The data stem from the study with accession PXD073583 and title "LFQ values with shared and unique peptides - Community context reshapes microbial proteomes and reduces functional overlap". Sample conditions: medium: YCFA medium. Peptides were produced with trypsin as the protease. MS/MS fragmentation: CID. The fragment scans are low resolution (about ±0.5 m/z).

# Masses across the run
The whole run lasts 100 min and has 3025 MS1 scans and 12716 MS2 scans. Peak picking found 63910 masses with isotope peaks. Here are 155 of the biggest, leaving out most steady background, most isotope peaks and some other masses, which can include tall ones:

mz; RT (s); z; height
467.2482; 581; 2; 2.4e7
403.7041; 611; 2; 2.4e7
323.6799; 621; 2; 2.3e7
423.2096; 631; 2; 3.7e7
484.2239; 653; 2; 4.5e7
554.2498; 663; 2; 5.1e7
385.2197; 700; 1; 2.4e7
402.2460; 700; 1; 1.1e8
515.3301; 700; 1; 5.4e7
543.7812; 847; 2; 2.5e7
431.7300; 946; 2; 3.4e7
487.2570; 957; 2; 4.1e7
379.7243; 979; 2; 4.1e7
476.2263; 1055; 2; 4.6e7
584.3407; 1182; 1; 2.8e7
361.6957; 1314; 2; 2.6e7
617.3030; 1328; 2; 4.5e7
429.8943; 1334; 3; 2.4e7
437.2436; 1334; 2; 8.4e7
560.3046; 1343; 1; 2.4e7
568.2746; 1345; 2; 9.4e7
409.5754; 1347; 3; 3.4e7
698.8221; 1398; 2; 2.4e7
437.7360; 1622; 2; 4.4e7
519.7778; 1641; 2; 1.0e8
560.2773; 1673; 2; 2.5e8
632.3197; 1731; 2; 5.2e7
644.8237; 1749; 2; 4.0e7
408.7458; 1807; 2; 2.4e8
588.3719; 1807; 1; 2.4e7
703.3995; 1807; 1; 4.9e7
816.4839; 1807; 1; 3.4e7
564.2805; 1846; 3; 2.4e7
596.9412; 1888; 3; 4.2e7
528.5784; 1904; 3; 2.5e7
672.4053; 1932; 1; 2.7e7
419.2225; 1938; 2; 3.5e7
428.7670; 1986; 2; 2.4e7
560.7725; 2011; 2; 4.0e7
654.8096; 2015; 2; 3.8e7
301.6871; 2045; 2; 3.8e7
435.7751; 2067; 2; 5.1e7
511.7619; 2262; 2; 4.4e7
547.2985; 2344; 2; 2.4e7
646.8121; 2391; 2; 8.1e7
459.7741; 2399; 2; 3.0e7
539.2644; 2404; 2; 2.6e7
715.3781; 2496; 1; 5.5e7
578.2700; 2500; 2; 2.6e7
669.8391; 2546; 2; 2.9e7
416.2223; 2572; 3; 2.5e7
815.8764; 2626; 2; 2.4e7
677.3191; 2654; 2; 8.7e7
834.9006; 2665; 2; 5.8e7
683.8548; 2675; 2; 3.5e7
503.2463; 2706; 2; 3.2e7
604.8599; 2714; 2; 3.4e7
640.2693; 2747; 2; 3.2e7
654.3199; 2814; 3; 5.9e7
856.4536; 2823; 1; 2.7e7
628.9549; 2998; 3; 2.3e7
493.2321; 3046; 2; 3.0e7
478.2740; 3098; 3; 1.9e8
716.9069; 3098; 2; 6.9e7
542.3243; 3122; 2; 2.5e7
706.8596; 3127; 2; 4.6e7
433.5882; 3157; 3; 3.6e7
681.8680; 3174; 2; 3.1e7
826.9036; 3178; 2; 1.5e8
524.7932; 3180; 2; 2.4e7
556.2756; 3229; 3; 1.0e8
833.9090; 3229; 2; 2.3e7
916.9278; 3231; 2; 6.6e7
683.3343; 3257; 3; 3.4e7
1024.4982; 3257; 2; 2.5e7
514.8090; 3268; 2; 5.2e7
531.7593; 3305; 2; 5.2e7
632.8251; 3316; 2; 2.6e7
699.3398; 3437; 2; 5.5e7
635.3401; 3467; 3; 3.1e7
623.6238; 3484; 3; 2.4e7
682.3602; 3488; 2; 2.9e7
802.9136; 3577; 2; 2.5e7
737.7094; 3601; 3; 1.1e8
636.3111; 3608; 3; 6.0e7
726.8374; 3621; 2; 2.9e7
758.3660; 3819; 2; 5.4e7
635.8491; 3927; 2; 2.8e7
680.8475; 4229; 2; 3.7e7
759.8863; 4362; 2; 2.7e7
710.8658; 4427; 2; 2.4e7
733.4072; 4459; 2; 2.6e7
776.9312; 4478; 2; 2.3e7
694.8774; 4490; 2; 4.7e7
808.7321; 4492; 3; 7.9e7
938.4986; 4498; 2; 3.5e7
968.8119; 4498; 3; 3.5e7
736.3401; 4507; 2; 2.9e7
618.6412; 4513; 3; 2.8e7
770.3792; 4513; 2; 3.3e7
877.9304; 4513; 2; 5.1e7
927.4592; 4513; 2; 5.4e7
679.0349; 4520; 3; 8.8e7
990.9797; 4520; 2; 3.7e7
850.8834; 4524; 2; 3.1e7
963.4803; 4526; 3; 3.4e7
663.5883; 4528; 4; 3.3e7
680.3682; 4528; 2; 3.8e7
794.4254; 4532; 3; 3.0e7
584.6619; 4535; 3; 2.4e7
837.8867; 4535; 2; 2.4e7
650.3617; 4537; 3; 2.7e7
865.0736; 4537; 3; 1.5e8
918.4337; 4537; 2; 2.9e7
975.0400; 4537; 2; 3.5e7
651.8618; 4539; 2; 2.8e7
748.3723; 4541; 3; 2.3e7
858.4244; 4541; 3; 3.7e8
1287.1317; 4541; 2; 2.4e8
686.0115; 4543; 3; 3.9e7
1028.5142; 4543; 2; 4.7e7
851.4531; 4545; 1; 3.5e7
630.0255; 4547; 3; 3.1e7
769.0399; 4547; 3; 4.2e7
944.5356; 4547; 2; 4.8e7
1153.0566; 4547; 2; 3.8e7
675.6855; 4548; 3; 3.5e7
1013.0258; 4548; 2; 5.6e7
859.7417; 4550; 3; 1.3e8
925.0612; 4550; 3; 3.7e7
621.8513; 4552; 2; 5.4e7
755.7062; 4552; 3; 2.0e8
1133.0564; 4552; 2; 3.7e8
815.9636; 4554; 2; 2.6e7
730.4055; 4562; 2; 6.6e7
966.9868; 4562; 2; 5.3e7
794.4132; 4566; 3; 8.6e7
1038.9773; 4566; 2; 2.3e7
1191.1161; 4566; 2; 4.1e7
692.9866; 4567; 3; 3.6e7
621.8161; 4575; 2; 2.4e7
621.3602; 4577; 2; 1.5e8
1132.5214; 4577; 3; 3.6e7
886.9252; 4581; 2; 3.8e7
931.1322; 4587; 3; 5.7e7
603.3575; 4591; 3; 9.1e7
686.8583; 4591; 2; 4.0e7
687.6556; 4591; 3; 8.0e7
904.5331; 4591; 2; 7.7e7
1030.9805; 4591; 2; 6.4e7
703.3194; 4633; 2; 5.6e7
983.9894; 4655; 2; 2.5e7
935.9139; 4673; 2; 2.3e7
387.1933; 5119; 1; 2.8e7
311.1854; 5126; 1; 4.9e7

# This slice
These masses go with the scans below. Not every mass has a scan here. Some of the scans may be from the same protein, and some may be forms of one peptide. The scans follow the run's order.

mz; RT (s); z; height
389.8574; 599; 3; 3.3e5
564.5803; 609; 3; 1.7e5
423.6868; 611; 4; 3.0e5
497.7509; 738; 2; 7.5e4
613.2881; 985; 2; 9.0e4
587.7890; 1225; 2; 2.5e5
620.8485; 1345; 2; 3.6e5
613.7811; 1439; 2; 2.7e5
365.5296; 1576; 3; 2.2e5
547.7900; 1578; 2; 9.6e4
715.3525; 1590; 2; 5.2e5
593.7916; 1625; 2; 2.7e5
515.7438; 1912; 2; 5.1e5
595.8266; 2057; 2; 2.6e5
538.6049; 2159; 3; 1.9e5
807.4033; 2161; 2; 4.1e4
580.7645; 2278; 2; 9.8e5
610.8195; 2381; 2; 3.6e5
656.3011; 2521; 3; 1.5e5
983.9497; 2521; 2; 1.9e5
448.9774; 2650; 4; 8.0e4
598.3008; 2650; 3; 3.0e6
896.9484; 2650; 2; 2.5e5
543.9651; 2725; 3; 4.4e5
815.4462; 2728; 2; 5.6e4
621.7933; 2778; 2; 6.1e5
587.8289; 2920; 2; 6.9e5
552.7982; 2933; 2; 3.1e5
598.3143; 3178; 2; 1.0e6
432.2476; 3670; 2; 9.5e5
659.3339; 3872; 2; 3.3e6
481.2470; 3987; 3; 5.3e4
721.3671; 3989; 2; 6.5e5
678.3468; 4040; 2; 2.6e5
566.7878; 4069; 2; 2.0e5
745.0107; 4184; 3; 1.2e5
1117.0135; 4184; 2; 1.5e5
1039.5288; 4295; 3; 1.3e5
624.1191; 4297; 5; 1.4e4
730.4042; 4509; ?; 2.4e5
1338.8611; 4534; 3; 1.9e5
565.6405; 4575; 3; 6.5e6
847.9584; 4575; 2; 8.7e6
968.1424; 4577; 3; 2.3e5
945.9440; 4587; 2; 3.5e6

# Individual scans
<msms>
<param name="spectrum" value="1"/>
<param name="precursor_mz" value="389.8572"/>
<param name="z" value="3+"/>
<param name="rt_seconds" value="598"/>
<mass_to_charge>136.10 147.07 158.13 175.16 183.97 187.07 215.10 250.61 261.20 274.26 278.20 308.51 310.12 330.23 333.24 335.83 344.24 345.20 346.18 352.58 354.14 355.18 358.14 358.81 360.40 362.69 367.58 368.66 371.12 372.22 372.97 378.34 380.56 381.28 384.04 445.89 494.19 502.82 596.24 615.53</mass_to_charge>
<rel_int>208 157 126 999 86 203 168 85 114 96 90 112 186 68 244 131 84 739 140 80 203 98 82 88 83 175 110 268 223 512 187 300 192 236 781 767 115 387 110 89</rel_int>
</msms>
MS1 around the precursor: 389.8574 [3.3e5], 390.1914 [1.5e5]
Matches: {"YNM(+15.99)KPTGNAR": "secure, 98%"}
Protein: TldD protein (SAMN02745229_01034, A0A1M5WJA1, Butyrivibrio fibrisolvens)
Fragment assignments: 175.16 y1, 384.04 precursor-H2O+++, 445.89 y8++, 372.22 y7++, 502.82 y9++, 136.10 imm(Y), 158.13 y1-NH3, 308.51 y6++, 278.20 b2

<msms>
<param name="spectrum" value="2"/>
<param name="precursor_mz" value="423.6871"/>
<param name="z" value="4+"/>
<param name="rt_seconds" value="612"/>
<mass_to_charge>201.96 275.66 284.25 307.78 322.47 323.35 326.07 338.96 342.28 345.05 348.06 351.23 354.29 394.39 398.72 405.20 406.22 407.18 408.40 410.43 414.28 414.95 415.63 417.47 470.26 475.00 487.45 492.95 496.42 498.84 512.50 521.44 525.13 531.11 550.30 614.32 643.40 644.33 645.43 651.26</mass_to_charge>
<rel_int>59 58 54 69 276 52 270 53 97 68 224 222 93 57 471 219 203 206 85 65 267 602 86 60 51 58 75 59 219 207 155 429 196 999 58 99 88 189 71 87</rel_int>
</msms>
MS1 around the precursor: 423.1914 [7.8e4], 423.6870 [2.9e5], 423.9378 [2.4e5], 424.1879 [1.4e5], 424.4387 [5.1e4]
Matches: {"TPAHEDPNESGSADHK": "secure, 99%"}
Protein: Concanavalin A-like lectin/glucanases superfamily protein (SAMN02745229_01491, A0A1M5YHE5, Butyrivibrio fibrisolvens)
Fragment assignments: 531.11 y15+++, 521.44 y10++, 326.07 b6++, 348.06 y10+++, 351.23 y7++, 496.42 b9++, 498.84 y14+++, 407.18 b4, 614.32 y6, 643.40 y12++, 651.26 b6, 415.63 y8++, 307.78 y6++, 284.25 y2, 470.26 y4

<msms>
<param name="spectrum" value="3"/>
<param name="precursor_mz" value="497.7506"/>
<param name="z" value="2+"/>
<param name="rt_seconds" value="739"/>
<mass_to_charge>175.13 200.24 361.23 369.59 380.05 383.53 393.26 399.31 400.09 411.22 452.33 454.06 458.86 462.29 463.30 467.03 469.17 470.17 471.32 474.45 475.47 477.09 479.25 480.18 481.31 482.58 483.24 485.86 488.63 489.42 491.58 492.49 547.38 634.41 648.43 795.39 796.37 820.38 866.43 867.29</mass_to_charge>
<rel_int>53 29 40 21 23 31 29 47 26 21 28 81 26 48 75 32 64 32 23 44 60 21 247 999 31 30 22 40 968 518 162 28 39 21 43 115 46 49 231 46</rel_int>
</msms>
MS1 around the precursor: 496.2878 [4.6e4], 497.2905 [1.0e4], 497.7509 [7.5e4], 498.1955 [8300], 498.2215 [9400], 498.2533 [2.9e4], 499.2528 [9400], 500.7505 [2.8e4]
Matches: {"KAFTGEADR": "secure, 99%"}
Protein: Endoglucanase (SAMN02745229_00776, A0A1M5UXA3, Butyrivibrio fibrisolvens)
Fragment assignments: 488.63 precursor-H2O++, 866.43 y8, 795.39 y7, 175.13 y1, 820.38 b8, 796.37 y7 isotope, 867.29 y8 isotope, 648.43 y6, 361.23 y3, 547.38 y5, 200.24 b2, 634.41 b6

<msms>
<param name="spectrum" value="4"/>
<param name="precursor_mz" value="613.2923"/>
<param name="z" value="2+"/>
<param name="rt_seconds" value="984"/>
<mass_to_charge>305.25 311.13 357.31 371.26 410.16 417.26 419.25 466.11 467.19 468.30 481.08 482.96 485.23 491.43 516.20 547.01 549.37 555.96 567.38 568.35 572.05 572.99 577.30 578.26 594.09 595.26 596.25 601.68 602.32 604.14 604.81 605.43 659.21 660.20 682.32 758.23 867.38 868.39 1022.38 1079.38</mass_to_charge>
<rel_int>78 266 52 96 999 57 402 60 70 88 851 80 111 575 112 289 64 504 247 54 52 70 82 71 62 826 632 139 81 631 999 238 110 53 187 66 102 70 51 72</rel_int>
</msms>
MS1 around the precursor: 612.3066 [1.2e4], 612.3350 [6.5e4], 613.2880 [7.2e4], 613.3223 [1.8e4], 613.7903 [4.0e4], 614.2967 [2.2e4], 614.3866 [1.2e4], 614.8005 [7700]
Matches: {"DENGKDVYTGK": "probable, 90%"}
Protein: Endoglucanase (SAMN02745229_00776, A0A1M5UXA3, Butyrivibrio fibrisolvens)
Fragment assignments: 604.14 precursor-H2O++, 491.43 y9++, 555.96 y10++, 547.01 y10-H2O++, 567.38 y5, 682.32 y6, 516.20 a5, 659.21 b6, 867.38 y8, 468.30 y4, 305.25 y3, 1079.38 b10, 868.39 y8 isotope, 758.23 b7, 549.37 y5-H2O, 568.35 y5 isotope, 660.20 b6 isotope, 1022.38 b9

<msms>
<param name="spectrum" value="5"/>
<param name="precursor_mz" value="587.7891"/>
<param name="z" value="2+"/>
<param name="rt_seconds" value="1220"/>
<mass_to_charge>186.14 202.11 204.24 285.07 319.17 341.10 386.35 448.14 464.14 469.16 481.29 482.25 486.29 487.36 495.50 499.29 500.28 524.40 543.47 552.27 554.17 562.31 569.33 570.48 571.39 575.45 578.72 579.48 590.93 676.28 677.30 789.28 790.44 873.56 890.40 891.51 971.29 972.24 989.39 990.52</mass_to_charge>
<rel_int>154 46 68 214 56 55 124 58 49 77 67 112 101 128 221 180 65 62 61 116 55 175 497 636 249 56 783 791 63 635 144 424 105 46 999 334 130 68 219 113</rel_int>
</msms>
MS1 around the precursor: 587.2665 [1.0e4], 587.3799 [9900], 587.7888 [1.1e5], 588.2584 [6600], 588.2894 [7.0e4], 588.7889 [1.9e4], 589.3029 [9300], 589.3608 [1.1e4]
Matches: {"ANVTLNNEDGK": "secure, 99%"}
Protein: Right handed beta helix region (SAMN02745229_04014, A0A1M6G2F1, Butyrivibrio fibrisolvens)
Fragment assignments: 890.40 y8, 578.72 precursor-H2O++, 676.28 y6, 789.28 y7, 891.51 y8 isotope, 495.50 y9++, 989.39 y9, 285.07 b3, 499.29 b5, 562.31 y5, 186.14 b2, 677.30 y6 isotope, 971.29 b9, 386.35 b4 or y7-H2O++, 552.27 y10++, 990.52 y9 isotope, 482.25 b5-NH3, 790.44 y7 isotope, 486.29 y9-H2O++, 204.24 y2, 972.24 b9 isotope, 481.29 b5-H2O, 500.28 b5 isotope, 448.14 y4, 319.17 y3, 873.56 y8-NH3

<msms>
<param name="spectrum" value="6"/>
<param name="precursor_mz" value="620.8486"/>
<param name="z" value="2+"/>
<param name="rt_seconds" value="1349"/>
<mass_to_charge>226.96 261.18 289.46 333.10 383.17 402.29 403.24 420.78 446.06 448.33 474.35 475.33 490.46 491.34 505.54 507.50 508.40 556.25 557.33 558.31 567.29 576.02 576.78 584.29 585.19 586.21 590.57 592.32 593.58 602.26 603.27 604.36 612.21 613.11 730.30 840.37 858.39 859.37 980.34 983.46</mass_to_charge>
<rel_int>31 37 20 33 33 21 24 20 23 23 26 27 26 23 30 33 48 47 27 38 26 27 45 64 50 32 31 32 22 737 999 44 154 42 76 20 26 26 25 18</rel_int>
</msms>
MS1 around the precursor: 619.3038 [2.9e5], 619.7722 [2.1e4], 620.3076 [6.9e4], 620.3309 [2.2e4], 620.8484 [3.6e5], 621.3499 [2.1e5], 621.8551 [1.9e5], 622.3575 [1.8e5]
Matches: unidentified

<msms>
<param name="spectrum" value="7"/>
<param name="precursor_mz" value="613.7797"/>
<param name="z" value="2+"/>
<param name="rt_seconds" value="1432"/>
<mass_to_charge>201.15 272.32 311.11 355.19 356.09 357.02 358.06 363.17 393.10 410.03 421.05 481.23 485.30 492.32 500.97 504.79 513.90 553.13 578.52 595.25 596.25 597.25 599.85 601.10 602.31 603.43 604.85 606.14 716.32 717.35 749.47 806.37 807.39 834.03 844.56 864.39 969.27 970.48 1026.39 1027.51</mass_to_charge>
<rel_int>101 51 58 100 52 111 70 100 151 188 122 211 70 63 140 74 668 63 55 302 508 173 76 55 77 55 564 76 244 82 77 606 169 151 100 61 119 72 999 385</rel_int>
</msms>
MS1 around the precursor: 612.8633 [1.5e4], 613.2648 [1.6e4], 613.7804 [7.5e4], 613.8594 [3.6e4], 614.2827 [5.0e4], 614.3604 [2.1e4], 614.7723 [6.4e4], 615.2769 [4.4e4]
Matches: {"SLGYGQEESEK": "secure, 99%"}
Protein: LD-carboxypeptidase LdcB, LAS superfamily (SAMN02745229_03302, A0A1M6CB77, Butyrivibrio fibrisolvens)
Fragment assignments: 1026.39 y9, 513.90 y9++, 806.37 y7, 604.85 precursor-H2O++, 1027.51 y9 isotope, 807.39 y7 isotope, 421.05 b4, 969.27 y8, 201.15 b2, 363.17 y3, 606.14 b6, 504.79 y9-H2O++, 485.30 y8++, 492.32 y4, 864.39 b8, 311.11 y5++

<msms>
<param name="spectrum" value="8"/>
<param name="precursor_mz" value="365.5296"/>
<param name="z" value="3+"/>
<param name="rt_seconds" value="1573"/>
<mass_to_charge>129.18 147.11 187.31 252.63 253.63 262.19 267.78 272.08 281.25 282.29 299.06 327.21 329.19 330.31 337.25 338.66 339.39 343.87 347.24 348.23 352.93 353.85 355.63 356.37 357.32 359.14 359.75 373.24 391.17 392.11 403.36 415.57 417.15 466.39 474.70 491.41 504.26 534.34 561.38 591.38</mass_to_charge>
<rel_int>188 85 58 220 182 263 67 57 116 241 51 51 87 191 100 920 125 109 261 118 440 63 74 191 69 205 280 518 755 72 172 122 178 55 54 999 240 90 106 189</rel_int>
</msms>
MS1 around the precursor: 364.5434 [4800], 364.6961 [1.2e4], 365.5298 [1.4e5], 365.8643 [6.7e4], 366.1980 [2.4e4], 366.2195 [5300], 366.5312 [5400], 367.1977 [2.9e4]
Matches: {"LKEYGLEDK": "secure, 99%"}
Protein: Methionine synthase (SAMN02745229_03604, A0A1M6DX32, Butyrivibrio fibrisolvens)
Fragment assignments: 491.41 y8++, 391.17 y3, 373.24 y3-H2O, 352.93 b6++, 359.75 precursor-H2O+++, 262.19 y2, 504.26 y4, 252.63 y4++, 591.38 b5, 129.18 y1-H2O, 281.25 y5++, 343.87 b6-H2O++, 561.38 y5, 534.34 b4, 147.11 y1, 392.11 y3 isotope, 267.78 b4++, 474.70 b8++

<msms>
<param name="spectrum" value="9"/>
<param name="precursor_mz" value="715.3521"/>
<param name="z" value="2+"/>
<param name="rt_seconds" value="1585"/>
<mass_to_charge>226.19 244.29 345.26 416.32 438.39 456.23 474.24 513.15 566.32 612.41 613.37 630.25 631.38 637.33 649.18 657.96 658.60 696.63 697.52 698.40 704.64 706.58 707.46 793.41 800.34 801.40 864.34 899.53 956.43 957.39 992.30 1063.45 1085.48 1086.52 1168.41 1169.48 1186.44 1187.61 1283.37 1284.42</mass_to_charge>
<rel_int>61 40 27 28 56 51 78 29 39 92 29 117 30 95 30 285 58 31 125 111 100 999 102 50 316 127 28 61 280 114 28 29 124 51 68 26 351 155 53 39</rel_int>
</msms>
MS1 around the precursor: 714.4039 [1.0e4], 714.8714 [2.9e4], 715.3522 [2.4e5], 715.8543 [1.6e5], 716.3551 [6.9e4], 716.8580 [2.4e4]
Matches: {"DKTEGVYAQAGYK": "secure, 99%"}
Protein: TldD protein (SAMN02745229_01034, A0A1M5WJA1, Butyrivibrio fibrisolvens)
Fragment assignments: 706.58 precursor-H2O++, 1186.44 y11, 800.34 y7, 657.96 y12++, 956.43 y9, 1187.61 y11 isotope, 801.40 y7 isotope, 1085.48 y10, 630.25 b6, 957.39 y9 isotope, 637.33 y6, 612.41 b6-H2O, 474.24 b4, 1168.41 y11-H2O, 899.53 y8, 226.19 b2-H2O, 438.39 y4, 1283.37 b12, 1086.52 y10 isotope, 456.23 b4-H2O, 793.41 b7, 244.29 b2, 566.32 y5, 1284.42 b12 isotope, 631.38 b6 isotope, 513.15 b5-H2O, 1063.45 b10, 864.34 b8, 992.30 b9, 345.26 b3

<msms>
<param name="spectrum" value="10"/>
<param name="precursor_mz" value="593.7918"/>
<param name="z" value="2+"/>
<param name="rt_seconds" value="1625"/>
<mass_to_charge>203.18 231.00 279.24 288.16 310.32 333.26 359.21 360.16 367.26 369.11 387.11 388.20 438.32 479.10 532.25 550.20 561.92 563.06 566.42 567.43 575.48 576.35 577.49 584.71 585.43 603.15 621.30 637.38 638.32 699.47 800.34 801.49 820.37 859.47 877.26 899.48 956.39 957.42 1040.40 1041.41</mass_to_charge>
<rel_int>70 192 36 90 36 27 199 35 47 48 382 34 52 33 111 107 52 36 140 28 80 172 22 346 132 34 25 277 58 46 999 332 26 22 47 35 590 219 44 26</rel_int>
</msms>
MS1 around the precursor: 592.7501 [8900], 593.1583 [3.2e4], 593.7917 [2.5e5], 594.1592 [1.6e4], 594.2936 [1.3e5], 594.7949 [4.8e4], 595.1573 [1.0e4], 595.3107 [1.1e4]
Relative to scan 9, this peptide measures about 243.12 Da lighter. Recurring here: that scan's y4, y5, y6, y7, y8 and y9. Shifted by that mass: scan 9's b4 to 231.00 (b2 here), b6 to 387.11 (b4 here), b7 to 550.20 (b5 here), b8 to 621.30 (b6 here), b10 to 820.37 (b8 here).
Matches: {"TEGVYAQAGYK": "secure, 99%"}
Protein: TldD protein (SAMN02745229_01034, A0A1M5WJA1, Butyrivibrio fibrisolvens)
Fragment assignments: 800.34 y7, 956.39 y9, 387.11 b4, 584.71 precursor-H2O++, 801.49 y7 isotope, 637.38 y6, 957.42 y9 isotope, 359.21 a4, 231.00 b2, 566.42 y5, 532.25 b5-H2O, 550.20 b5, 288.16 b3, 203.18 a2, 638.32 y6 isotope, 438.32 y4, 369.11 b4-H2O, 877.26 b9, 367.26 y3, 1040.40 b10, 310.32 y2, 899.48 y8, 388.20 b4 isotope, 603.15 b6-H2O, 567.43 y5 isotope, 1041.41 b10 isotope, 820.37 b8, 621.30 b6, 859.47 b9-H2O

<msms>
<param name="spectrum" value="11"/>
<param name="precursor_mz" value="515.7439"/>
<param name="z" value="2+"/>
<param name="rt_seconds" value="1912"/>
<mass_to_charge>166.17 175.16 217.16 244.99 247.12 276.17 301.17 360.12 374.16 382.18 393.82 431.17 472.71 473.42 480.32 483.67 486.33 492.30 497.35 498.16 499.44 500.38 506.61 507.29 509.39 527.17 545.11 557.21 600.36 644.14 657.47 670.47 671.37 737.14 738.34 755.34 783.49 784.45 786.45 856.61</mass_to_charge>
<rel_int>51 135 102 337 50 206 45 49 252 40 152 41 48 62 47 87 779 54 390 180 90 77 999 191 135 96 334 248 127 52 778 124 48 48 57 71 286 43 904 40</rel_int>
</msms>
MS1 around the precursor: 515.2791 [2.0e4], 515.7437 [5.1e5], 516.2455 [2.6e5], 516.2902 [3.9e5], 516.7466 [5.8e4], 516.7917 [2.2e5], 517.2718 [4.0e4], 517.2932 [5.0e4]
Matches: {"DEEGNPLTR": "secure, 99%"}
Protein: Methionine synthase (SAMN02745229_03604, A0A1M6DX32, Butyrivibrio fibrisolvens)
Fragment assignments: 506.61 precursor-H2O++, 786.45 y7, 486.33 y4, 657.47 y6, 244.99 b2, 545.11 b5, 374.16 b3, 276.17 y2, 393.82 y7++, 175.16 y1, 600.36 y5, 217.16 a2, 527.17 b5-H2O, 755.34 b7, 738.34 b7-NH3, 431.17 b4

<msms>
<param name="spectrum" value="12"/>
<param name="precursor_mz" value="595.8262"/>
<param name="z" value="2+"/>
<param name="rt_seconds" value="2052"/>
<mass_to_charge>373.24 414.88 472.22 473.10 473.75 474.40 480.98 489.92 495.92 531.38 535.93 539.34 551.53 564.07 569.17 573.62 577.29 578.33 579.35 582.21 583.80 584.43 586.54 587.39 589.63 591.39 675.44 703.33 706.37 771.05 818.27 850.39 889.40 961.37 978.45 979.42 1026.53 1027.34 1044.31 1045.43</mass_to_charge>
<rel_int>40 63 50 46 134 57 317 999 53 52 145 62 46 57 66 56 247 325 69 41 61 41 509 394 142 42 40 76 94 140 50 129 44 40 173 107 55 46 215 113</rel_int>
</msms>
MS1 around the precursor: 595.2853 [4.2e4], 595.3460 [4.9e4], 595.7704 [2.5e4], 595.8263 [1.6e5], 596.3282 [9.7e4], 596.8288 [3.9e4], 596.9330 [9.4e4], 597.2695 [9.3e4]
Matches: {"LVQM(+15.99)NTDLIK": "secure, 99%"}
Protein: Methionine synthase (SAMN02745229_03604, A0A1M6DX32, Butyrivibrio fibrisolvens)
Fragment assignments: 489.92 y8++, 586.54 precursor-H2O++, 978.45 y8, 850.39 y7, 979.42 y8 isotope, 539.34 y9++, 1026.53 b9-H2O, 818.27 b7, 373.24 y3, 961.37 y8-NH3

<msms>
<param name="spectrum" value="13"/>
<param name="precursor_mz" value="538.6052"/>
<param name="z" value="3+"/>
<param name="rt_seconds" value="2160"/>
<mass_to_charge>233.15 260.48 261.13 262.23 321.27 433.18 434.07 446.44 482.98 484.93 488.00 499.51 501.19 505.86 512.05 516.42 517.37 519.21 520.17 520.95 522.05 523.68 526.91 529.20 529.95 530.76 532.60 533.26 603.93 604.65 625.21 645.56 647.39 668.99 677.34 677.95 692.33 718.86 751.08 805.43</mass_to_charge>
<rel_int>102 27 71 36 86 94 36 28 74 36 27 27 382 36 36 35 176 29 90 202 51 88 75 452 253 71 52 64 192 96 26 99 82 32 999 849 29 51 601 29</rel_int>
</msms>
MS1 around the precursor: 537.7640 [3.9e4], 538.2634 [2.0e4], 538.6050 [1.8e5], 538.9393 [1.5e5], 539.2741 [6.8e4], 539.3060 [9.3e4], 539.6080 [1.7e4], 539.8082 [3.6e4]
Matches: {"IFM(+15.99)NQVGFKPDSSK": "secure, 98%"}
Protein: Endoglucanase (SAMN02745229_00776, A0A1M5UXA3, Butyrivibrio fibrisolvens)
Fragment assignments: 677.34 y12++, 751.08 y13++, 501.19 y13+++, 603.93 y11++, 233.15 a2, 433.18 y8++, 321.27 y3, 647.39 b11++, 482.98 y9++, 261.13 b2, 533.26 y5

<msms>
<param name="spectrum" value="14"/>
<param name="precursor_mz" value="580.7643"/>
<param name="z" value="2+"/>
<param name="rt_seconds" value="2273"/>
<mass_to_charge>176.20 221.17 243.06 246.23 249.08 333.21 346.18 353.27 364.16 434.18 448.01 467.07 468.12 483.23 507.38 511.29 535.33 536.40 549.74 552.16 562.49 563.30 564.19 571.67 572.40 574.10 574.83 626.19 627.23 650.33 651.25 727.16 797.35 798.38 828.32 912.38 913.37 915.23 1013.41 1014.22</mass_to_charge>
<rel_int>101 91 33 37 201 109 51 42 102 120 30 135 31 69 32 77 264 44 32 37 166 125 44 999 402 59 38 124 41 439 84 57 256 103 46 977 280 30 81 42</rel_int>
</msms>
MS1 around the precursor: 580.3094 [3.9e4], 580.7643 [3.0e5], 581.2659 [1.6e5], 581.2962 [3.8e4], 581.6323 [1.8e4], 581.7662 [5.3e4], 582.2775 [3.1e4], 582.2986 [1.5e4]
Matches: {"FTDFDTTSAR": "secure, 99%"}
Protein: Methionine synthase (SAMN02745229_03604, A0A1M6DX32, Butyrivibrio fibrisolvens)
Fragment assignments: 571.67 precursor-H2O++, 912.38 y8, 650.33 y6, 913.37 y8 isotope, 535.33 y5, 797.35 y7, 249.08 b2, 626.19 b5, 434.18 y4, 333.21 y3, 798.38 y7 isotope, 364.16 b3, 221.17 a2, 651.25 y6 isotope, 1013.41 y9, 511.29 b4, 483.23 a4, 727.16 b6, 346.18 b3-H2O, 828.32 b7, 536.40 y5 isotope, 1014.22 y9 isotope, 627.23 b5 isotope, 246.23 y2, 507.38 y9++, 915.23 b8

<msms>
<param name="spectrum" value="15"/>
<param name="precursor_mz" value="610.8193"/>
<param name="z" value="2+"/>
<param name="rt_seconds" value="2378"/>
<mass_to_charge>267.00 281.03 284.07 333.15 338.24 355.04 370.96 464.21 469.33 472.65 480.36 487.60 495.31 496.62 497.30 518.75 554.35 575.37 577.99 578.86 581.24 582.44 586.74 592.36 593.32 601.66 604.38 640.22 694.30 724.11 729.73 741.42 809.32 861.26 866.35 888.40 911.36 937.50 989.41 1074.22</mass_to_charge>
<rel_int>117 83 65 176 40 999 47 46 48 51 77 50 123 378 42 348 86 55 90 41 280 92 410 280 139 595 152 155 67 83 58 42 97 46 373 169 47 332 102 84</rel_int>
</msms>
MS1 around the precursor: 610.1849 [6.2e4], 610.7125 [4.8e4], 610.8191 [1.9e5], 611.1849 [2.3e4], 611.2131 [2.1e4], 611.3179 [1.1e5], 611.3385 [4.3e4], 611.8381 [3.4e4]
Matches: {"ALVAGDITM(+15.99)TGR": "secure, 99%"}
Protein: Methionine synthase (SAMN02745229_03604, A0A1M6DX32, Butyrivibrio fibrisolvens)
Fragment assignments: 355.04 b4, 601.66 precursor-H2O++, 866.35 y8, 518.75 y10++, 937.50 y9, 581.24 y5, 333.15 y3, 888.40 b9, 640.22 b7, 989.41 b10, 809.32 y7, 480.36 y4, 694.30 y6, 284.07 b3, 575.37 y11++, 469.33 y9++, 741.42 b8, 338.24 b4-NH3

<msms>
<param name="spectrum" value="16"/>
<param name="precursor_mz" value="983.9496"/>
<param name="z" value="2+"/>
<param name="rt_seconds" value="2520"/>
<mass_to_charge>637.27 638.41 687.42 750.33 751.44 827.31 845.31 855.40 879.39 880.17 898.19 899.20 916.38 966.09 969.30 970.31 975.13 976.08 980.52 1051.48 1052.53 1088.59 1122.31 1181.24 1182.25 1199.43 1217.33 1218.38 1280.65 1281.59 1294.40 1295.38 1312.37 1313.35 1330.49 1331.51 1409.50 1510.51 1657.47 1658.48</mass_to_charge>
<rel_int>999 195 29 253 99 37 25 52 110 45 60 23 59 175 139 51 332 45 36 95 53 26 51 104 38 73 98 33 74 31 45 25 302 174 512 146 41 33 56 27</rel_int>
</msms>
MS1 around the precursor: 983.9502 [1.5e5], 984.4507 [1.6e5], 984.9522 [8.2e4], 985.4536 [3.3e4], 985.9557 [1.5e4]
Matches: {"EQQATEGTAATEIPDDYK": "secure, 99%"}
Protein: Concanavalin A-like lectin/glucanases superfamily protein (SAMN02745229_01491, A0A1M5YHE5, Butyrivibrio fibrisolvens)
Fragment assignments: 637.27 y5, 1330.49 b13, 975.13 precursor-H2O++, 750.33 y6, 638.41 y5 isotope, 1331.51 b13 isotope, 969.30 b10-H2O, 879.39 y7, 751.44 y6 isotope, 1217.33 b12, 1051.48 y9, 1280.65 y12, 1199.43 b12-H2O, 916.38 b9, 1052.53 y9 isotope, 855.40 y16++, 827.31 b8-H2O, 980.52 y8, 1218.38 b12 isotope, 1281.59 y12 isotope, 687.42 b6, 1088.59 b11, 845.31 b8

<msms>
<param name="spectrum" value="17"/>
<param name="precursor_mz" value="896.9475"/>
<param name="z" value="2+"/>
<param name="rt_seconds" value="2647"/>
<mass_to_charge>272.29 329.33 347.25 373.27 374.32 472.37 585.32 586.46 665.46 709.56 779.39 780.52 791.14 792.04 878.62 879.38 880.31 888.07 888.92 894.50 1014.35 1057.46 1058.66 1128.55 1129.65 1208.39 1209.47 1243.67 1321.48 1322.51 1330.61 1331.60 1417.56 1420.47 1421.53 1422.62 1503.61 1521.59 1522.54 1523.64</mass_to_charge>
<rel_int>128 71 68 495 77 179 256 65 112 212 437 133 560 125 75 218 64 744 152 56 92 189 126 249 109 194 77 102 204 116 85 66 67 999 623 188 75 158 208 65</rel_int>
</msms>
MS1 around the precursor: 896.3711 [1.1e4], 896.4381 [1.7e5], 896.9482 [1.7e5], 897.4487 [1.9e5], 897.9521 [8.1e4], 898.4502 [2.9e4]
Matches: {"IVYSSDAYDGHLVTPR": "secure, 99%"}
Protein: TldD protein (SAMN02745229_01034, A0A1M5WJA1, Butyrivibrio fibrisolvens)
Fragment assignments: 1420.47 b13, 888.07 precursor-H2O++, 1421.53 b13 isotope, 791.14 y14++, 373.27 y3, 779.39 y7, 585.32 y5, 1128.55 y10, 709.56 y13++, 1321.48 b12, 1208.39 b11, 1057.46 y9, 472.37 y4, 1521.59 b14, 780.52 y7 isotope, 272.29 y2, 1058.66 y9 isotope, 1322.51 b12 isotope, 665.46 b6, 1129.65 y10 isotope, 1243.67 y11, 1014.35 b9, 1330.61 y12, 374.32 y3 isotope, 1209.47 b11 isotope, 1503.61 b14-H2O, 1417.56 y13, 1331.60 y12 isotope, 586.46 y5 isotope, 894.50 y8

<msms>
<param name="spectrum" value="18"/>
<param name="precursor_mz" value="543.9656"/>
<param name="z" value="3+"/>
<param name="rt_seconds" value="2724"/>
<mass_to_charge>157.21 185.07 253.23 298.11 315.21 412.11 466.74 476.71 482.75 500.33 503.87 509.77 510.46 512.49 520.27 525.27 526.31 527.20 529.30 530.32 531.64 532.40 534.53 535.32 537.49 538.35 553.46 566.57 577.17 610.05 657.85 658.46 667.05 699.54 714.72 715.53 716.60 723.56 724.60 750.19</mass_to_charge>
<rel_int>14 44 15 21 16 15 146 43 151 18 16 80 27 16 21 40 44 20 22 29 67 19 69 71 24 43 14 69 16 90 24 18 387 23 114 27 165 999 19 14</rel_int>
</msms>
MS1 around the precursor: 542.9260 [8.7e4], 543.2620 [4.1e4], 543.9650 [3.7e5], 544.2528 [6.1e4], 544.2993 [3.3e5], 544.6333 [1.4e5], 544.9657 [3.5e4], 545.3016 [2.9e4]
Matches: {"ALINSISLEEGKAER": "probable, 90%"}
Protein: Methionine synthase (SAMN02745229_03604, A0A1M6DX32, Butyrivibrio fibrisolvens)
Fragment assignments: 723.56 y13++, 667.05 y12++, 482.75 y13+++, 466.74 y8++, 714.72 y13-H2O++ or y13-NH3++, 610.05 y11++, 509.77 y9++, 566.57 y10++, 185.07 b2, 657.85 y12-H2O++, 699.54 b7, 298.11 b3

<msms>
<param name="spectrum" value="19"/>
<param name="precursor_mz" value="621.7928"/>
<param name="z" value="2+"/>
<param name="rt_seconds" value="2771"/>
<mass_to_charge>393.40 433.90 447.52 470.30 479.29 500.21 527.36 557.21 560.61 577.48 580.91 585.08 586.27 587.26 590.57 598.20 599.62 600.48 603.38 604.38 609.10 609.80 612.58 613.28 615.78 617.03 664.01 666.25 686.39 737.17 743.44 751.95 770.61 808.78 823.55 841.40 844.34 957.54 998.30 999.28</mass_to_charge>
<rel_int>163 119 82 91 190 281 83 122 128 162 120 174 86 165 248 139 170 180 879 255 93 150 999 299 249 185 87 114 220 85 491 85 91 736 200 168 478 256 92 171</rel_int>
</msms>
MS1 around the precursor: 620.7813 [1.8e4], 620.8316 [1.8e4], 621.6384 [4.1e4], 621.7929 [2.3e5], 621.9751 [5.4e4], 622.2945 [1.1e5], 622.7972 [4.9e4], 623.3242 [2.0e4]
Matches: {"DGILTGYM(+15.99)NSR": "probable, 90%"}
Protein: TldD protein (SAMN02745229_01034, A0A1M5WJA1, Butyrivibrio fibrisolvens)
Fragment assignments: 612.58 precursor-H2O++, 743.44 y6, 844.34 y7, 957.54 y8, 686.39 y5, 479.29 y8++

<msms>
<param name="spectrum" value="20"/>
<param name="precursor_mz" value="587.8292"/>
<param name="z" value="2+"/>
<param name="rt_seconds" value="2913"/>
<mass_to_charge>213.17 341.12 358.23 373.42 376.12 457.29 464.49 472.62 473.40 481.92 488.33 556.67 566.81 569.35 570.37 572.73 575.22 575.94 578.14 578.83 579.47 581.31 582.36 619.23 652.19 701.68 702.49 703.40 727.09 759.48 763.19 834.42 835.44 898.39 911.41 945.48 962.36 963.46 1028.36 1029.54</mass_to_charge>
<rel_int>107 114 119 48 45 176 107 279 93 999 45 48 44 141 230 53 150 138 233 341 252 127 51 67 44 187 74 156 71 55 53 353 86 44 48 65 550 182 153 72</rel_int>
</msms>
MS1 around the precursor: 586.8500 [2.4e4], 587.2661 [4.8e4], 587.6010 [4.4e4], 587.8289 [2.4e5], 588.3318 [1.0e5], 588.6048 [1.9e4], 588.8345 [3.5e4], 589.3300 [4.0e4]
Against scan 12, this peptide measures about 15.99 Da lighter. Recurring here: scan 12's y3. Moved by the same mass, divided by the ion's charge: that scan's y7 to 834.42, y8 to 962.36, y8++ to 481.92.
Matches: {"LVQMNTDLIK": "secure, 99%"}
Protein: Methionine synthase (SAMN02745229_03604, A0A1M6DX32, Butyrivibrio fibrisolvens)
Fragment assignments: 481.92 y8++, 962.36 y8, 834.42 y7, 578.83 precursor-H2O++, 963.46 y8 isotope, 703.40 y6, 1028.36 b9, 569.35 b5-NH3, 341.12 b3, 213.17 b2, 835.44 y7 isotope, 1029.54 b9 isotope, 945.48 y8-NH3, 373.42 y3, 488.33 y4, 898.39 b8-NH3

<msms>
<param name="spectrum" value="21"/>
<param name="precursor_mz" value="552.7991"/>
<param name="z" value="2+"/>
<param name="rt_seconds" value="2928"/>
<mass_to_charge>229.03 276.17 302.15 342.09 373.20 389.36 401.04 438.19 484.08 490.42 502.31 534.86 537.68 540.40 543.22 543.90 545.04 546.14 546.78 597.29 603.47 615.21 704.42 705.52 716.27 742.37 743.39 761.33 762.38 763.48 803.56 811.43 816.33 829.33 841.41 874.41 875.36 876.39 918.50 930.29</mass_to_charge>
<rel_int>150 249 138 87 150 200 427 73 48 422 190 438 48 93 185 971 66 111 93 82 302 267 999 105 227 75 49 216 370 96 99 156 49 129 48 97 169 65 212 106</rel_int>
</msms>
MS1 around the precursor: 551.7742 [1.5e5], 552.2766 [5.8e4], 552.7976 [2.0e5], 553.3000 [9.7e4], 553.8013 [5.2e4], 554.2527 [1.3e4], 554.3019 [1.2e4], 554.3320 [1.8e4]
Matches: {"DADVTLTITR": "secure, 99%"}
Protein: Concanavalin A-like lectin/glucanases superfamily protein (SAMN02745229_01491, A0A1M5YHE5, Butyrivibrio fibrisolvens)
Fragment assignments: 704.42 y6, 543.90 precursor-H2O++, 401.04 b4, 490.42 y4, 603.47 y5, 615.21 b6, 276.17 y2, 716.27 b7, 918.50 y8, 389.36 y3, 502.31 b5, 811.43 b8-H2O, 373.20 a4, 302.15 b3, 829.33 b8, 930.29 b9, 705.52 y6 isotope, 803.56 y7, 597.29 b6-H2O, 484.08 b5-H2O

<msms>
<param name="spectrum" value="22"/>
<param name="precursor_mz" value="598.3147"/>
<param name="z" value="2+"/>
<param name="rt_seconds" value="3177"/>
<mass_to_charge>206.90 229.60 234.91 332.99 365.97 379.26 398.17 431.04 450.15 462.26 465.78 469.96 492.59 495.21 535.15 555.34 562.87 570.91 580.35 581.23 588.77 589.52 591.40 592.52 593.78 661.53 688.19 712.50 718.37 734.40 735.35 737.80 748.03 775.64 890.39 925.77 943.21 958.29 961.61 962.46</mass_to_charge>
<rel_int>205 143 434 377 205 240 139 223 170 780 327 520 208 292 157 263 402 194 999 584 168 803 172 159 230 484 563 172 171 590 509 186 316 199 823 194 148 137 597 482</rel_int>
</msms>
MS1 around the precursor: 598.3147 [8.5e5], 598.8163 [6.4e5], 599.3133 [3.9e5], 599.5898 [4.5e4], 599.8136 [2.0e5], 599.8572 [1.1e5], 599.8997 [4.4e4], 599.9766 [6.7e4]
Matches: {"AYADSLLEVSK": "secure, 99%"}
Protein: Endoglucanase (SAMN02745229_00776, A0A1M5UXA3, Butyrivibrio fibrisolvens)
Fragment assignments: 890.39 y8, 589.52 precursor-H2O++, 462.26 y4, 961.61 y9, 734.40 b7, 688.19 y6, 234.91 b2, 562.87 y10++, 332.99 y3, 206.90 a2, 775.64 y7

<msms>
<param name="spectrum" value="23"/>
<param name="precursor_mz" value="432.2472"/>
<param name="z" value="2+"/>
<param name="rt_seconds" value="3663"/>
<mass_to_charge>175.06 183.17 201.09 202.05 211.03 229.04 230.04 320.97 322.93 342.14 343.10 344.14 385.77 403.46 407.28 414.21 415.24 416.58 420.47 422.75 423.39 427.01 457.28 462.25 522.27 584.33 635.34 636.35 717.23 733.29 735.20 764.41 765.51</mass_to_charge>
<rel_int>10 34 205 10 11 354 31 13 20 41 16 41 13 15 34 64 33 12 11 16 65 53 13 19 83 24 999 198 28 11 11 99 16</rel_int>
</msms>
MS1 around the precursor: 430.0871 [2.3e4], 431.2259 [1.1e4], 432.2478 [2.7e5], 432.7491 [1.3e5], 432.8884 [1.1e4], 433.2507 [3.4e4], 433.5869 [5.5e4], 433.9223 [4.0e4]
Matches: {"VELDFLK": "probable, 85%"}
Protein: Endoglucanase (SAMN02745229_00776, A0A1M5UXA3, Butyrivibrio fibrisolvens)
Fragment assignments: 635.34 y5, 229.04 b2, 201.09 a2, 636.35 y5 isotope, 764.41 y6, 522.27 y4, 423.39 precursor-H2O++, 342.14 b3, 407.28 y3, 717.23 b6, 765.51 y6 isotope

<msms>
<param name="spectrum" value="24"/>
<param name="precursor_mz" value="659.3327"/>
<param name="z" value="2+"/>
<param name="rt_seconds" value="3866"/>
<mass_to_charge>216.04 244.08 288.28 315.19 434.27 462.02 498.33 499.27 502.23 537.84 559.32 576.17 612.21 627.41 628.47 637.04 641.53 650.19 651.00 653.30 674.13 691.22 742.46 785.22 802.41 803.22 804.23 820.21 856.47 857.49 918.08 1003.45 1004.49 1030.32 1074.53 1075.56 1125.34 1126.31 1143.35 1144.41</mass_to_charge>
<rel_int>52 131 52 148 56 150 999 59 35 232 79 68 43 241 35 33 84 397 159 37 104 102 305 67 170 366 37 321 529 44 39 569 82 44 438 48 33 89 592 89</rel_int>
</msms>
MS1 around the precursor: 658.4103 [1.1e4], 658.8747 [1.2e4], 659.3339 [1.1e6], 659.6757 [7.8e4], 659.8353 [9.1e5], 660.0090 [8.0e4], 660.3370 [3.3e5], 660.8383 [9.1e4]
Matches: {"GWAFNDEPLIR": "secure, 99%"}
Protein: TldD protein (SAMN02745229_01034, A0A1M5WJA1, Butyrivibrio fibrisolvens)
Fragment assignments: 498.33 y4, 1143.35 b10, 1003.45 y8, 856.47 y7, 1074.53 y9, 650.19 precursor-H2O++, 803.22 b7-NH3, 820.21 b7, 742.46 y6, 627.41 y5, 537.84 y9++, 802.41 b7-H2O, 462.02 b4, 315.19 b3, 244.08 b2, 674.13 b6-NH3, 691.22 b6, 1144.41 b10 isotope, 1126.31 b10-NH3, 1004.49 y8 isotope, 559.32 b5-NH3, 576.17 b5, 499.27 y4 isotope, 434.27 a4, 288.28 y2, 216.04 a2, 1075.56 y9 isotope, 857.49 y7 isotope, 1030.32 b9, 804.23 b7-NH3 isotope, 502.23 y8++, 628.47 y5 isotope, 1125.34 b10-H2O

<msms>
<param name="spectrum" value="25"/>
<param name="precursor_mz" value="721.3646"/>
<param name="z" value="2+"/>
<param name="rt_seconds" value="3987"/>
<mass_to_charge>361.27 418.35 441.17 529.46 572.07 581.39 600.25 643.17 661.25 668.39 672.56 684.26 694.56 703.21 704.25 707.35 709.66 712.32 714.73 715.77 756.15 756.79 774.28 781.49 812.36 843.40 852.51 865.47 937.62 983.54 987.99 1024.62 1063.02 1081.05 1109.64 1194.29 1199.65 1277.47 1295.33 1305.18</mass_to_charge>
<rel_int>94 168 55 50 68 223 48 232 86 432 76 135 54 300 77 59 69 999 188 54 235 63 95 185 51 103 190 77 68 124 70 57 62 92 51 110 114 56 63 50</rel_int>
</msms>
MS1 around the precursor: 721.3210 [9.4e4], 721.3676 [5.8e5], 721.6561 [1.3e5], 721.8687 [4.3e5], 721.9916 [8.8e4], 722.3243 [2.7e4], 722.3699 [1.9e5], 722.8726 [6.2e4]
Matches: {"ELTDMALSYGLTK": "secure, 99%"}
Protein: Methionine synthase (SAMN02745229_03604, A0A1M6DX32, Butyrivibrio fibrisolvens)
Fragment assignments: 712.32 precursor-H2O++, 668.39 y6, 643.17 b6-H2O, 581.39 y5, 852.51 y8, 781.49 y7, 418.35 y4, 983.54 y9, 1199.65 y11, 843.40 b8-H2O, 774.28 b7, 361.27 y3, 661.25 b6, 1024.62 b9, 441.17 b4-H2O, 600.25 y11++

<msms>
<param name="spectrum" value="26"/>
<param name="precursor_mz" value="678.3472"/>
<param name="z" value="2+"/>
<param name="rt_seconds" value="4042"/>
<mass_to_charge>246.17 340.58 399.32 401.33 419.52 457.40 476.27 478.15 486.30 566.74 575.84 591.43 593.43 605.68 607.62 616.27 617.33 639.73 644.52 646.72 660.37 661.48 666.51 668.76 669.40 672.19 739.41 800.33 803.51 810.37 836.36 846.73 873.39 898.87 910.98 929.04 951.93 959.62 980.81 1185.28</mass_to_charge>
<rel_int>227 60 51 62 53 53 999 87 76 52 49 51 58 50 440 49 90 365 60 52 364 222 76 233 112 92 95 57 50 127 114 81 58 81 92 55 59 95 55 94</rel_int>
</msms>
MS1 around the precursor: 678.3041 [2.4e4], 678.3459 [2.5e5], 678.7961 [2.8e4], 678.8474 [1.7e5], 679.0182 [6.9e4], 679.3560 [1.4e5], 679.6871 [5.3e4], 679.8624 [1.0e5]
Matches: {"AVLDFAGSDFSVK": "probable, 90%"}
Protein: Endoglucanase (SAMN02745229_00776, A0A1M5UXA3, Butyrivibrio fibrisolvens)
Fragment assignments: 246.17 y2, 810.37 y8, 669.40 precursor-H2O++, 739.41 y7, 617.33 b6, 593.43 y11++, 399.32 b4

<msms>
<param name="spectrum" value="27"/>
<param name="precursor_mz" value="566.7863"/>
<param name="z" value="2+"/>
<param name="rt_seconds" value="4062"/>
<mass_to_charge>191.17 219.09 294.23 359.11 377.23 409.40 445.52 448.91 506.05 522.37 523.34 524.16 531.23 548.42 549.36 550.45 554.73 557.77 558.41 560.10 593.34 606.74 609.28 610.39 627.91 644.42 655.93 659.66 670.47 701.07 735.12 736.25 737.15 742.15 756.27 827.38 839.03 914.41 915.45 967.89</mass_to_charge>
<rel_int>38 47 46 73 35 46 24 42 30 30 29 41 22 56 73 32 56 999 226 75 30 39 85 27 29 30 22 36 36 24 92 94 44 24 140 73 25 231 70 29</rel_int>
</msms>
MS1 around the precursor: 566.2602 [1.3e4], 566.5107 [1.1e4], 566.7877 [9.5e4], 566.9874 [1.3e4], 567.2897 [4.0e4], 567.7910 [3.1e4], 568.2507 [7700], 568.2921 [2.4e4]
Matches: {"AFSAFSIDFK": "secure, 99%"}
Protein: DUF3472 domain-containing protein (SAMN02745229_00691, A0A1M5U1K8, Butyrivibrio fibrisolvens)
Fragment assignments: 557.77 precursor-H2O++, 914.41 y8, 756.27 y6, 609.28 y5, 827.38 y7, 359.11 b4-H2O, 915.45 y8 isotope, 219.09 b2, 294.23 y2, 524.16 b5, 191.17 a2, 377.23 b4, 506.05 b5-H2O, 593.34 b6-H2O, 610.39 y5 isotope, 531.23 y9++

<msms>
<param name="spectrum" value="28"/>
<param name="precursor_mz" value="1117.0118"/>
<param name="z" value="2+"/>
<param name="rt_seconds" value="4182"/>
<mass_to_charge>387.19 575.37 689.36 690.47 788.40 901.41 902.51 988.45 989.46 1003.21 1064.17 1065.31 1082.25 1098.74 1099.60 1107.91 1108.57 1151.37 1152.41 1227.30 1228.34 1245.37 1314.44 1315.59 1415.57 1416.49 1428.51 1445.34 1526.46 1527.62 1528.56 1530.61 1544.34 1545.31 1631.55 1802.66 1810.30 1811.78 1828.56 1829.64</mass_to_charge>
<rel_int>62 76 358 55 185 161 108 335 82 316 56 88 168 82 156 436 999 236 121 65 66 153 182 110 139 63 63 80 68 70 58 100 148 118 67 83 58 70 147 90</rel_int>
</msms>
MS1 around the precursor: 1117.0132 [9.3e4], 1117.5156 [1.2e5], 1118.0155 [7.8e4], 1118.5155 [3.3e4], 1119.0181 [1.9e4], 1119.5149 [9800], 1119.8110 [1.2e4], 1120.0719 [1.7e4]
Matches: {"IDSDGNTDTYYSLVNGIEEK": "secure, 99%"}
Protein: DUF3472 domain-containing protein (SAMN02745229_00691, A0A1M5U1K8, Butyrivibrio fibrisolvens)
Fragment assignments: 1107.91 precursor-H2O++, 689.36 y6, 988.45 y9, 1003.21 y18++, 1151.37 y10, 788.40 y7, 1314.44 y11, 1082.25 b10, 901.41 y8, 1245.37 b11, 1544.34 b14, 1828.56 b17, 1415.57 y12, 1152.41 y10 isotope, 1545.31 b14 isotope, 1315.59 y11 isotope, 902.51 y8 isotope, 1530.61 y13, 1829.64 b17 isotope, 1065.31 b10-NH3, 1802.66 y16, 989.46 y9 isotope, 1445.34 b13, 575.37 y5, 1811.78 b17-NH3, 1527.62 b14-NH3, 1526.46 b14-H2O, 1631.55 y14, 1228.34 b11-NH3, 1227.30 b11-H2O, 1416.49 y12 isotope, 1428.51 b13-NH3, 387.19 y3-H2O, 1528.56 b14-NH3 isotope, 1064.17 b10-H2O, 690.47 y6 isotope

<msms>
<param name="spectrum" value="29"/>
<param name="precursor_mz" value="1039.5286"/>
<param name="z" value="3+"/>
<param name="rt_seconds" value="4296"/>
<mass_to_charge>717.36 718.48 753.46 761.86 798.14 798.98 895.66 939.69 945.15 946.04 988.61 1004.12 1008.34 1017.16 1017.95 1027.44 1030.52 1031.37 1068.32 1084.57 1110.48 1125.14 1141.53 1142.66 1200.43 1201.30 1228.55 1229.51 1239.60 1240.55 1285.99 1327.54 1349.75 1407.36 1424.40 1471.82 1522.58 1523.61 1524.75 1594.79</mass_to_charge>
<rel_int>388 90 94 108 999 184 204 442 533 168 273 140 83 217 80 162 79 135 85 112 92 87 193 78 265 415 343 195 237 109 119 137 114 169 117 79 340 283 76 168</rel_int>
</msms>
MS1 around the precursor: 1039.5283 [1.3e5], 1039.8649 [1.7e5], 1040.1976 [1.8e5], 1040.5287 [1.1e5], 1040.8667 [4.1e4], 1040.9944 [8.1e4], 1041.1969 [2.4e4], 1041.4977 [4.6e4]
Matches: {"LRPTAVDDIEEPWPGLVSGGPNVGLQDER": "secure, 99%"}
Protein: Endoglucanase (SAMN02745229_00776, A0A1M5UXA3, Butyrivibrio fibrisolvens)
Fragment assignments: 798.14 y16++, 945.15 b17++, 939.69 y18++, 717.36 y6, 1228.55 y12, 1522.58 b13, 1523.61 b13 isotope, 988.61 b18++, 1200.43 b23++, 1239.60 b11, 1017.16 b19++, 895.66 b16++, 1229.51 y12 isotope, 1141.53 y11, 1407.36 b27++, 1594.79 y16, 1027.44 y9, 1004.12 y19++, 1327.54 y13, 1285.99 b25++, 1424.40 y27++, 1349.75 b26++, 1084.57 y10, 1240.55 b11 isotope, 761.86 b13++, 753.46 b7, 1110.48 b10, 718.48 y6 isotope, 1125.14 y21++, 1068.32 y20++, 1471.82 b28++, 1142.66 y11 isotope

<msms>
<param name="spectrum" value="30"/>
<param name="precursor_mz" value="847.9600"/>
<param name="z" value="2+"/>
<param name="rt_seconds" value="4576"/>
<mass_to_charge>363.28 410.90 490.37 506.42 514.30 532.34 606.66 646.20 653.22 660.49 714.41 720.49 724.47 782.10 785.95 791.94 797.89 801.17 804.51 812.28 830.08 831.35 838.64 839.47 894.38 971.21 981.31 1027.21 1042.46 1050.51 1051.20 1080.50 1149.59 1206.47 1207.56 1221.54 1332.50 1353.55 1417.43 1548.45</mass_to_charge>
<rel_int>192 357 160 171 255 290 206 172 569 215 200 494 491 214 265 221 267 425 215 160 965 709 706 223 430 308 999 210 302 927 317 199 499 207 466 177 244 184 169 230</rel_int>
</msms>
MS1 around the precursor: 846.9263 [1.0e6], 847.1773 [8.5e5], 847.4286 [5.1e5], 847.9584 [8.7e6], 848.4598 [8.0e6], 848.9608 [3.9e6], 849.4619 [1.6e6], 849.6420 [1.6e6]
Matches: {"ALLDTTVSGIAFDMLK": "secure, 99%"}
Protein: TldD protein (SAMN02745229_01034, A0A1M5WJA1, Butyrivibrio fibrisolvens)
Fragment assignments: 981.31 y9, 838.64 precursor-H2O++, 653.22 y5, 724.47 y6, 894.38 y8, 801.17 b8, 971.21 b10, 1042.46 b11, 514.30 b5, 1548.45 b15, 714.41 b7, 1080.50 y10, 506.42 y4, 1417.43 b14-H2O, 812.28 y15++

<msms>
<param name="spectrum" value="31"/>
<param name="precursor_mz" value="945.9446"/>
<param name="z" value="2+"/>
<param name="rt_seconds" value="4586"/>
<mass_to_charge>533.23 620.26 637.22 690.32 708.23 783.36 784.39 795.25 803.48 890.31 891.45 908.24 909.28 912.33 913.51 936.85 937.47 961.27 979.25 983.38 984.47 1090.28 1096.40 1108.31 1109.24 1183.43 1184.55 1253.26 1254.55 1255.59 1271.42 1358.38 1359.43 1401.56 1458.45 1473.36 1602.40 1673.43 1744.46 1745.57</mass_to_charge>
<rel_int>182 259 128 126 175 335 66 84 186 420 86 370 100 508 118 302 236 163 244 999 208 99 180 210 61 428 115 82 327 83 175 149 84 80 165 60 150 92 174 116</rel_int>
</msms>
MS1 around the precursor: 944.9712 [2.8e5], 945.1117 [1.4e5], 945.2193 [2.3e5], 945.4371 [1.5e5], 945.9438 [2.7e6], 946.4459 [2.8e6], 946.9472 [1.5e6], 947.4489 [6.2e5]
Matches: {"DGLFGFASIAEYSDEAAK": "secure, 99%"}
Protein: TldD protein (SAMN02745229_01034, A0A1M5WJA1, Butyrivibrio fibrisolvens)
Fragment assignments: 983.38 y9, 912.33 y8, 1183.43 y11, 890.31 b9-H2O, 908.24 b9, 783.36 y7, 1254.55 y12, 936.85 precursor-H2O++, 620.26 y6, 979.25 b10, 1108.31 b11, 984.47 y9 isotope, 803.48 y15++, 533.23 y5, 1096.40 y10, 1271.42 b12, 708.23 b7, 1744.46 b17, 1458.45 y14, 961.27 b10-H2O, 1602.40 b15, 1358.38 b13, 637.22 b6, 690.32 b7-H2O, 913.51 y8 isotope, 1745.57 b17 isotope, 1184.55 y11 isotope, 909.28 b9 isotope, 1090.28 b11-H2O, 1673.43 b16, 891.45 b9-H2O isotope, 1359.43 b13 isotope, 795.25 b8, 1255.59 y12 isotope, 1401.56 y13, 784.39 y7 isotope, 1109.24 b11 isotope, 1473.36 b14

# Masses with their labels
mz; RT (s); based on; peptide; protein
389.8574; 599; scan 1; YNM(+15.99)KPTGNAR; TldD protein (A0A1M5WJA1)
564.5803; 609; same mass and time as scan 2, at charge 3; TPAHEDPNESGSADHK; Concanavalin A-like lectin/glucanases superfamily protein (A0A1M5YHE5)
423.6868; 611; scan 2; TPAHEDPNESGSADHK; Concanavalin A-like lectin/glucanases superfamily protein (A0A1M5YHE5)
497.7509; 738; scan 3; KAFTGEADR; Endoglucanase (A0A1M5UXA3)
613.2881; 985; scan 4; DENGKDVYTGK; Endoglucanase (A0A1M5UXA3)
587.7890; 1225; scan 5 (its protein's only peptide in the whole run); ANVTLNNEDGK; Right handed beta helix region (A0A1M6G2F1) (rests on one peptide)
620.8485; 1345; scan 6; unlabelled; -
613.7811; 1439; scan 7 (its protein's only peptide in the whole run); SLGYGQEESEK; LD-carboxypeptidase LdcB, LAS superfamily (A0A1M6CB77) (rests on one peptide)
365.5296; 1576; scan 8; LKEYGLEDK; Methionine synthase (A0A1M6DX32)
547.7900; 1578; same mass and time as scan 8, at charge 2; LKEYGLEDK; Methionine synthase (A0A1M6DX32)
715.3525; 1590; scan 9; DKTEGVYAQAGYK; TldD protein (A0A1M5WJA1)
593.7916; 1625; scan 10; TEGVYAQAGYK; TldD protein (A0A1M5WJA1)
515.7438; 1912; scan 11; DEEGNPLTR; Methionine synthase (A0A1M6DX32)
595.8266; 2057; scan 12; LVQM(+15.99)NTDLIK; Methionine synthase (A0A1M6DX32)
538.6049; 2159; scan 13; IFM(+15.99)NQVGFKPDSSK; Endoglucanase (A0A1M5UXA3)
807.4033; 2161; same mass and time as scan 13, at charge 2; IFM(+15.99)NQVGFKPDSSK; Endoglucanase (A0A1M5UXA3)
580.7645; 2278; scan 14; FTDFDTTSAR; Methionine synthase (A0A1M6DX32)
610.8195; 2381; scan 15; ALVAGDITM(+15.99)TGR; Methionine synthase (A0A1M6DX32)
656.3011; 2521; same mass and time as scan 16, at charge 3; EQQATEGTAATEIPDDYK; Concanavalin A-like lectin/glucanases superfamily protein (A0A1M5YHE5)
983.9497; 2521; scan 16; EQQATEGTAATEIPDDYK; Concanavalin A-like lectin/glucanases superfamily protein (A0A1M5YHE5)
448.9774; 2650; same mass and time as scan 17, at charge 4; IVYSSDAYDGHLVTPR; TldD protein (A0A1M5WJA1)
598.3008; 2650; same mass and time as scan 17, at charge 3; IVYSSDAYDGHLVTPR; TldD protein (A0A1M5WJA1)
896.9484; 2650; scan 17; IVYSSDAYDGHLVTPR; TldD protein (A0A1M5WJA1)
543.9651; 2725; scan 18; ALINSISLEEGKAER; Methionine synthase (A0A1M6DX32)
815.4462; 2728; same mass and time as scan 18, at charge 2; ALINSISLEEGKAER; Methionine synthase (A0A1M6DX32)
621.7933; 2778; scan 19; DGILTGYM(+15.99)NSR; TldD protein (A0A1M5WJA1)
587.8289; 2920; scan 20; LVQMNTDLIK; Methionine synthase (A0A1M6DX32)
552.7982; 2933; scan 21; DADVTLTITR; Concanavalin A-like lectin/glucanases superfamily protein (A0A1M5YHE5)
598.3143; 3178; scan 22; AYADSLLEVSK; Endoglucanase (A0A1M5UXA3)
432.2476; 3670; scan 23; VELDFLK; Endoglucanase (A0A1M5UXA3)
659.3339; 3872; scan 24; GWAFNDEPLIR; TldD protein (A0A1M5WJA1)
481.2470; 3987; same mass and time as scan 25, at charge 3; ELTDMALSYGLTK; Methionine synthase (A0A1M6DX32)
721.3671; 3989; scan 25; ELTDMALSYGLTK; Methionine synthase (A0A1M6DX32)
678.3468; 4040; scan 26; AVLDFAGSDFSVK; Endoglucanase (A0A1M5UXA3)
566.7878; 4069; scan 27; AFSAFSIDFK; DUF3472 domain-containing protein (A0A1M5U1K8)
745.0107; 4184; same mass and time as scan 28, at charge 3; IDSDGNTDTYYSLVNGIEEK; DUF3472 domain-containing protein (A0A1M5U1K8)
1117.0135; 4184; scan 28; IDSDGNTDTYYSLVNGIEEK; DUF3472 domain-containing protein (A0A1M5U1K8)
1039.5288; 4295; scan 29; LRPTAVDDIEEPWPGLVSGGPNVGLQDER; Endoglucanase (A0A1M5UXA3)
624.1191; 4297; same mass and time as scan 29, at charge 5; LRPTAVDDIEEPWPGLVSGGPNVGLQDER; Endoglucanase (A0A1M5UXA3)
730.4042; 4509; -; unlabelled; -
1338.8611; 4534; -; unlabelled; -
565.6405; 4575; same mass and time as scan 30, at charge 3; ALLDTTVSGIAFDMLK; TldD protein (A0A1M5WJA1)
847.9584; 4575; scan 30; ALLDTTVSGIAFDMLK; TldD protein (A0A1M5WJA1)
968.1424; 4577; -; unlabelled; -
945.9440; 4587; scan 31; DGLFGFASIAEYSDEAAK; TldD protein (A0A1M5WJA1)

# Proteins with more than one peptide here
- Scans 1, 9, 10, 17, 19, 24, 30 and 31: 8 peptides of TldD protein (SAMN02745229_01034, A0A1M5WJA1, Butyrivibrio fibrisolvens). These scans cover residues 56-73, 153-168, 220-232, 312-322, 328-348 and 406-421 of its 462 residues.
- Scans 2, 16 and 21: 3 peptides of Concanavalin A-like lectin/glucanases superfamily protein (SAMN02745229_01491, A0A1M5YHE5, Butyrivibrio fibrisolvens). These scans cover residues 52-69, 379-394 and 619-628 of its 682 residues.
- Scans 3, 4, 13, 22, 23, 26 and 29: 7 peptides of Endoglucanase (SAMN02745229_00776, A0A1M5UXA3, Butyrivibrio fibrisolvens). These scans cover residues 4-17, 19-42, 199-205, 266-276, 386-394 and 476-504 of its 547 residues.
- Scans 8, 11, 12, 14, 15, 18, 20 and 25: 7 peptides of Methionine synthase (SAMN02745229_03604, A0A1M6DX32, Butyrivibrio fibrisolvens). These scans cover residues 75-93, 103-114, 289-307, 423-437 and 472-484 of its 837 residues.
- Scans 27 and 28: 2 peptides of DUF3472 domain-containing protein (SAMN02745229_00691, A0A1M5U1K8, Butyrivibrio fibrisolvens). These scans cover residues 114-123 and 424-443 of its 526 residues.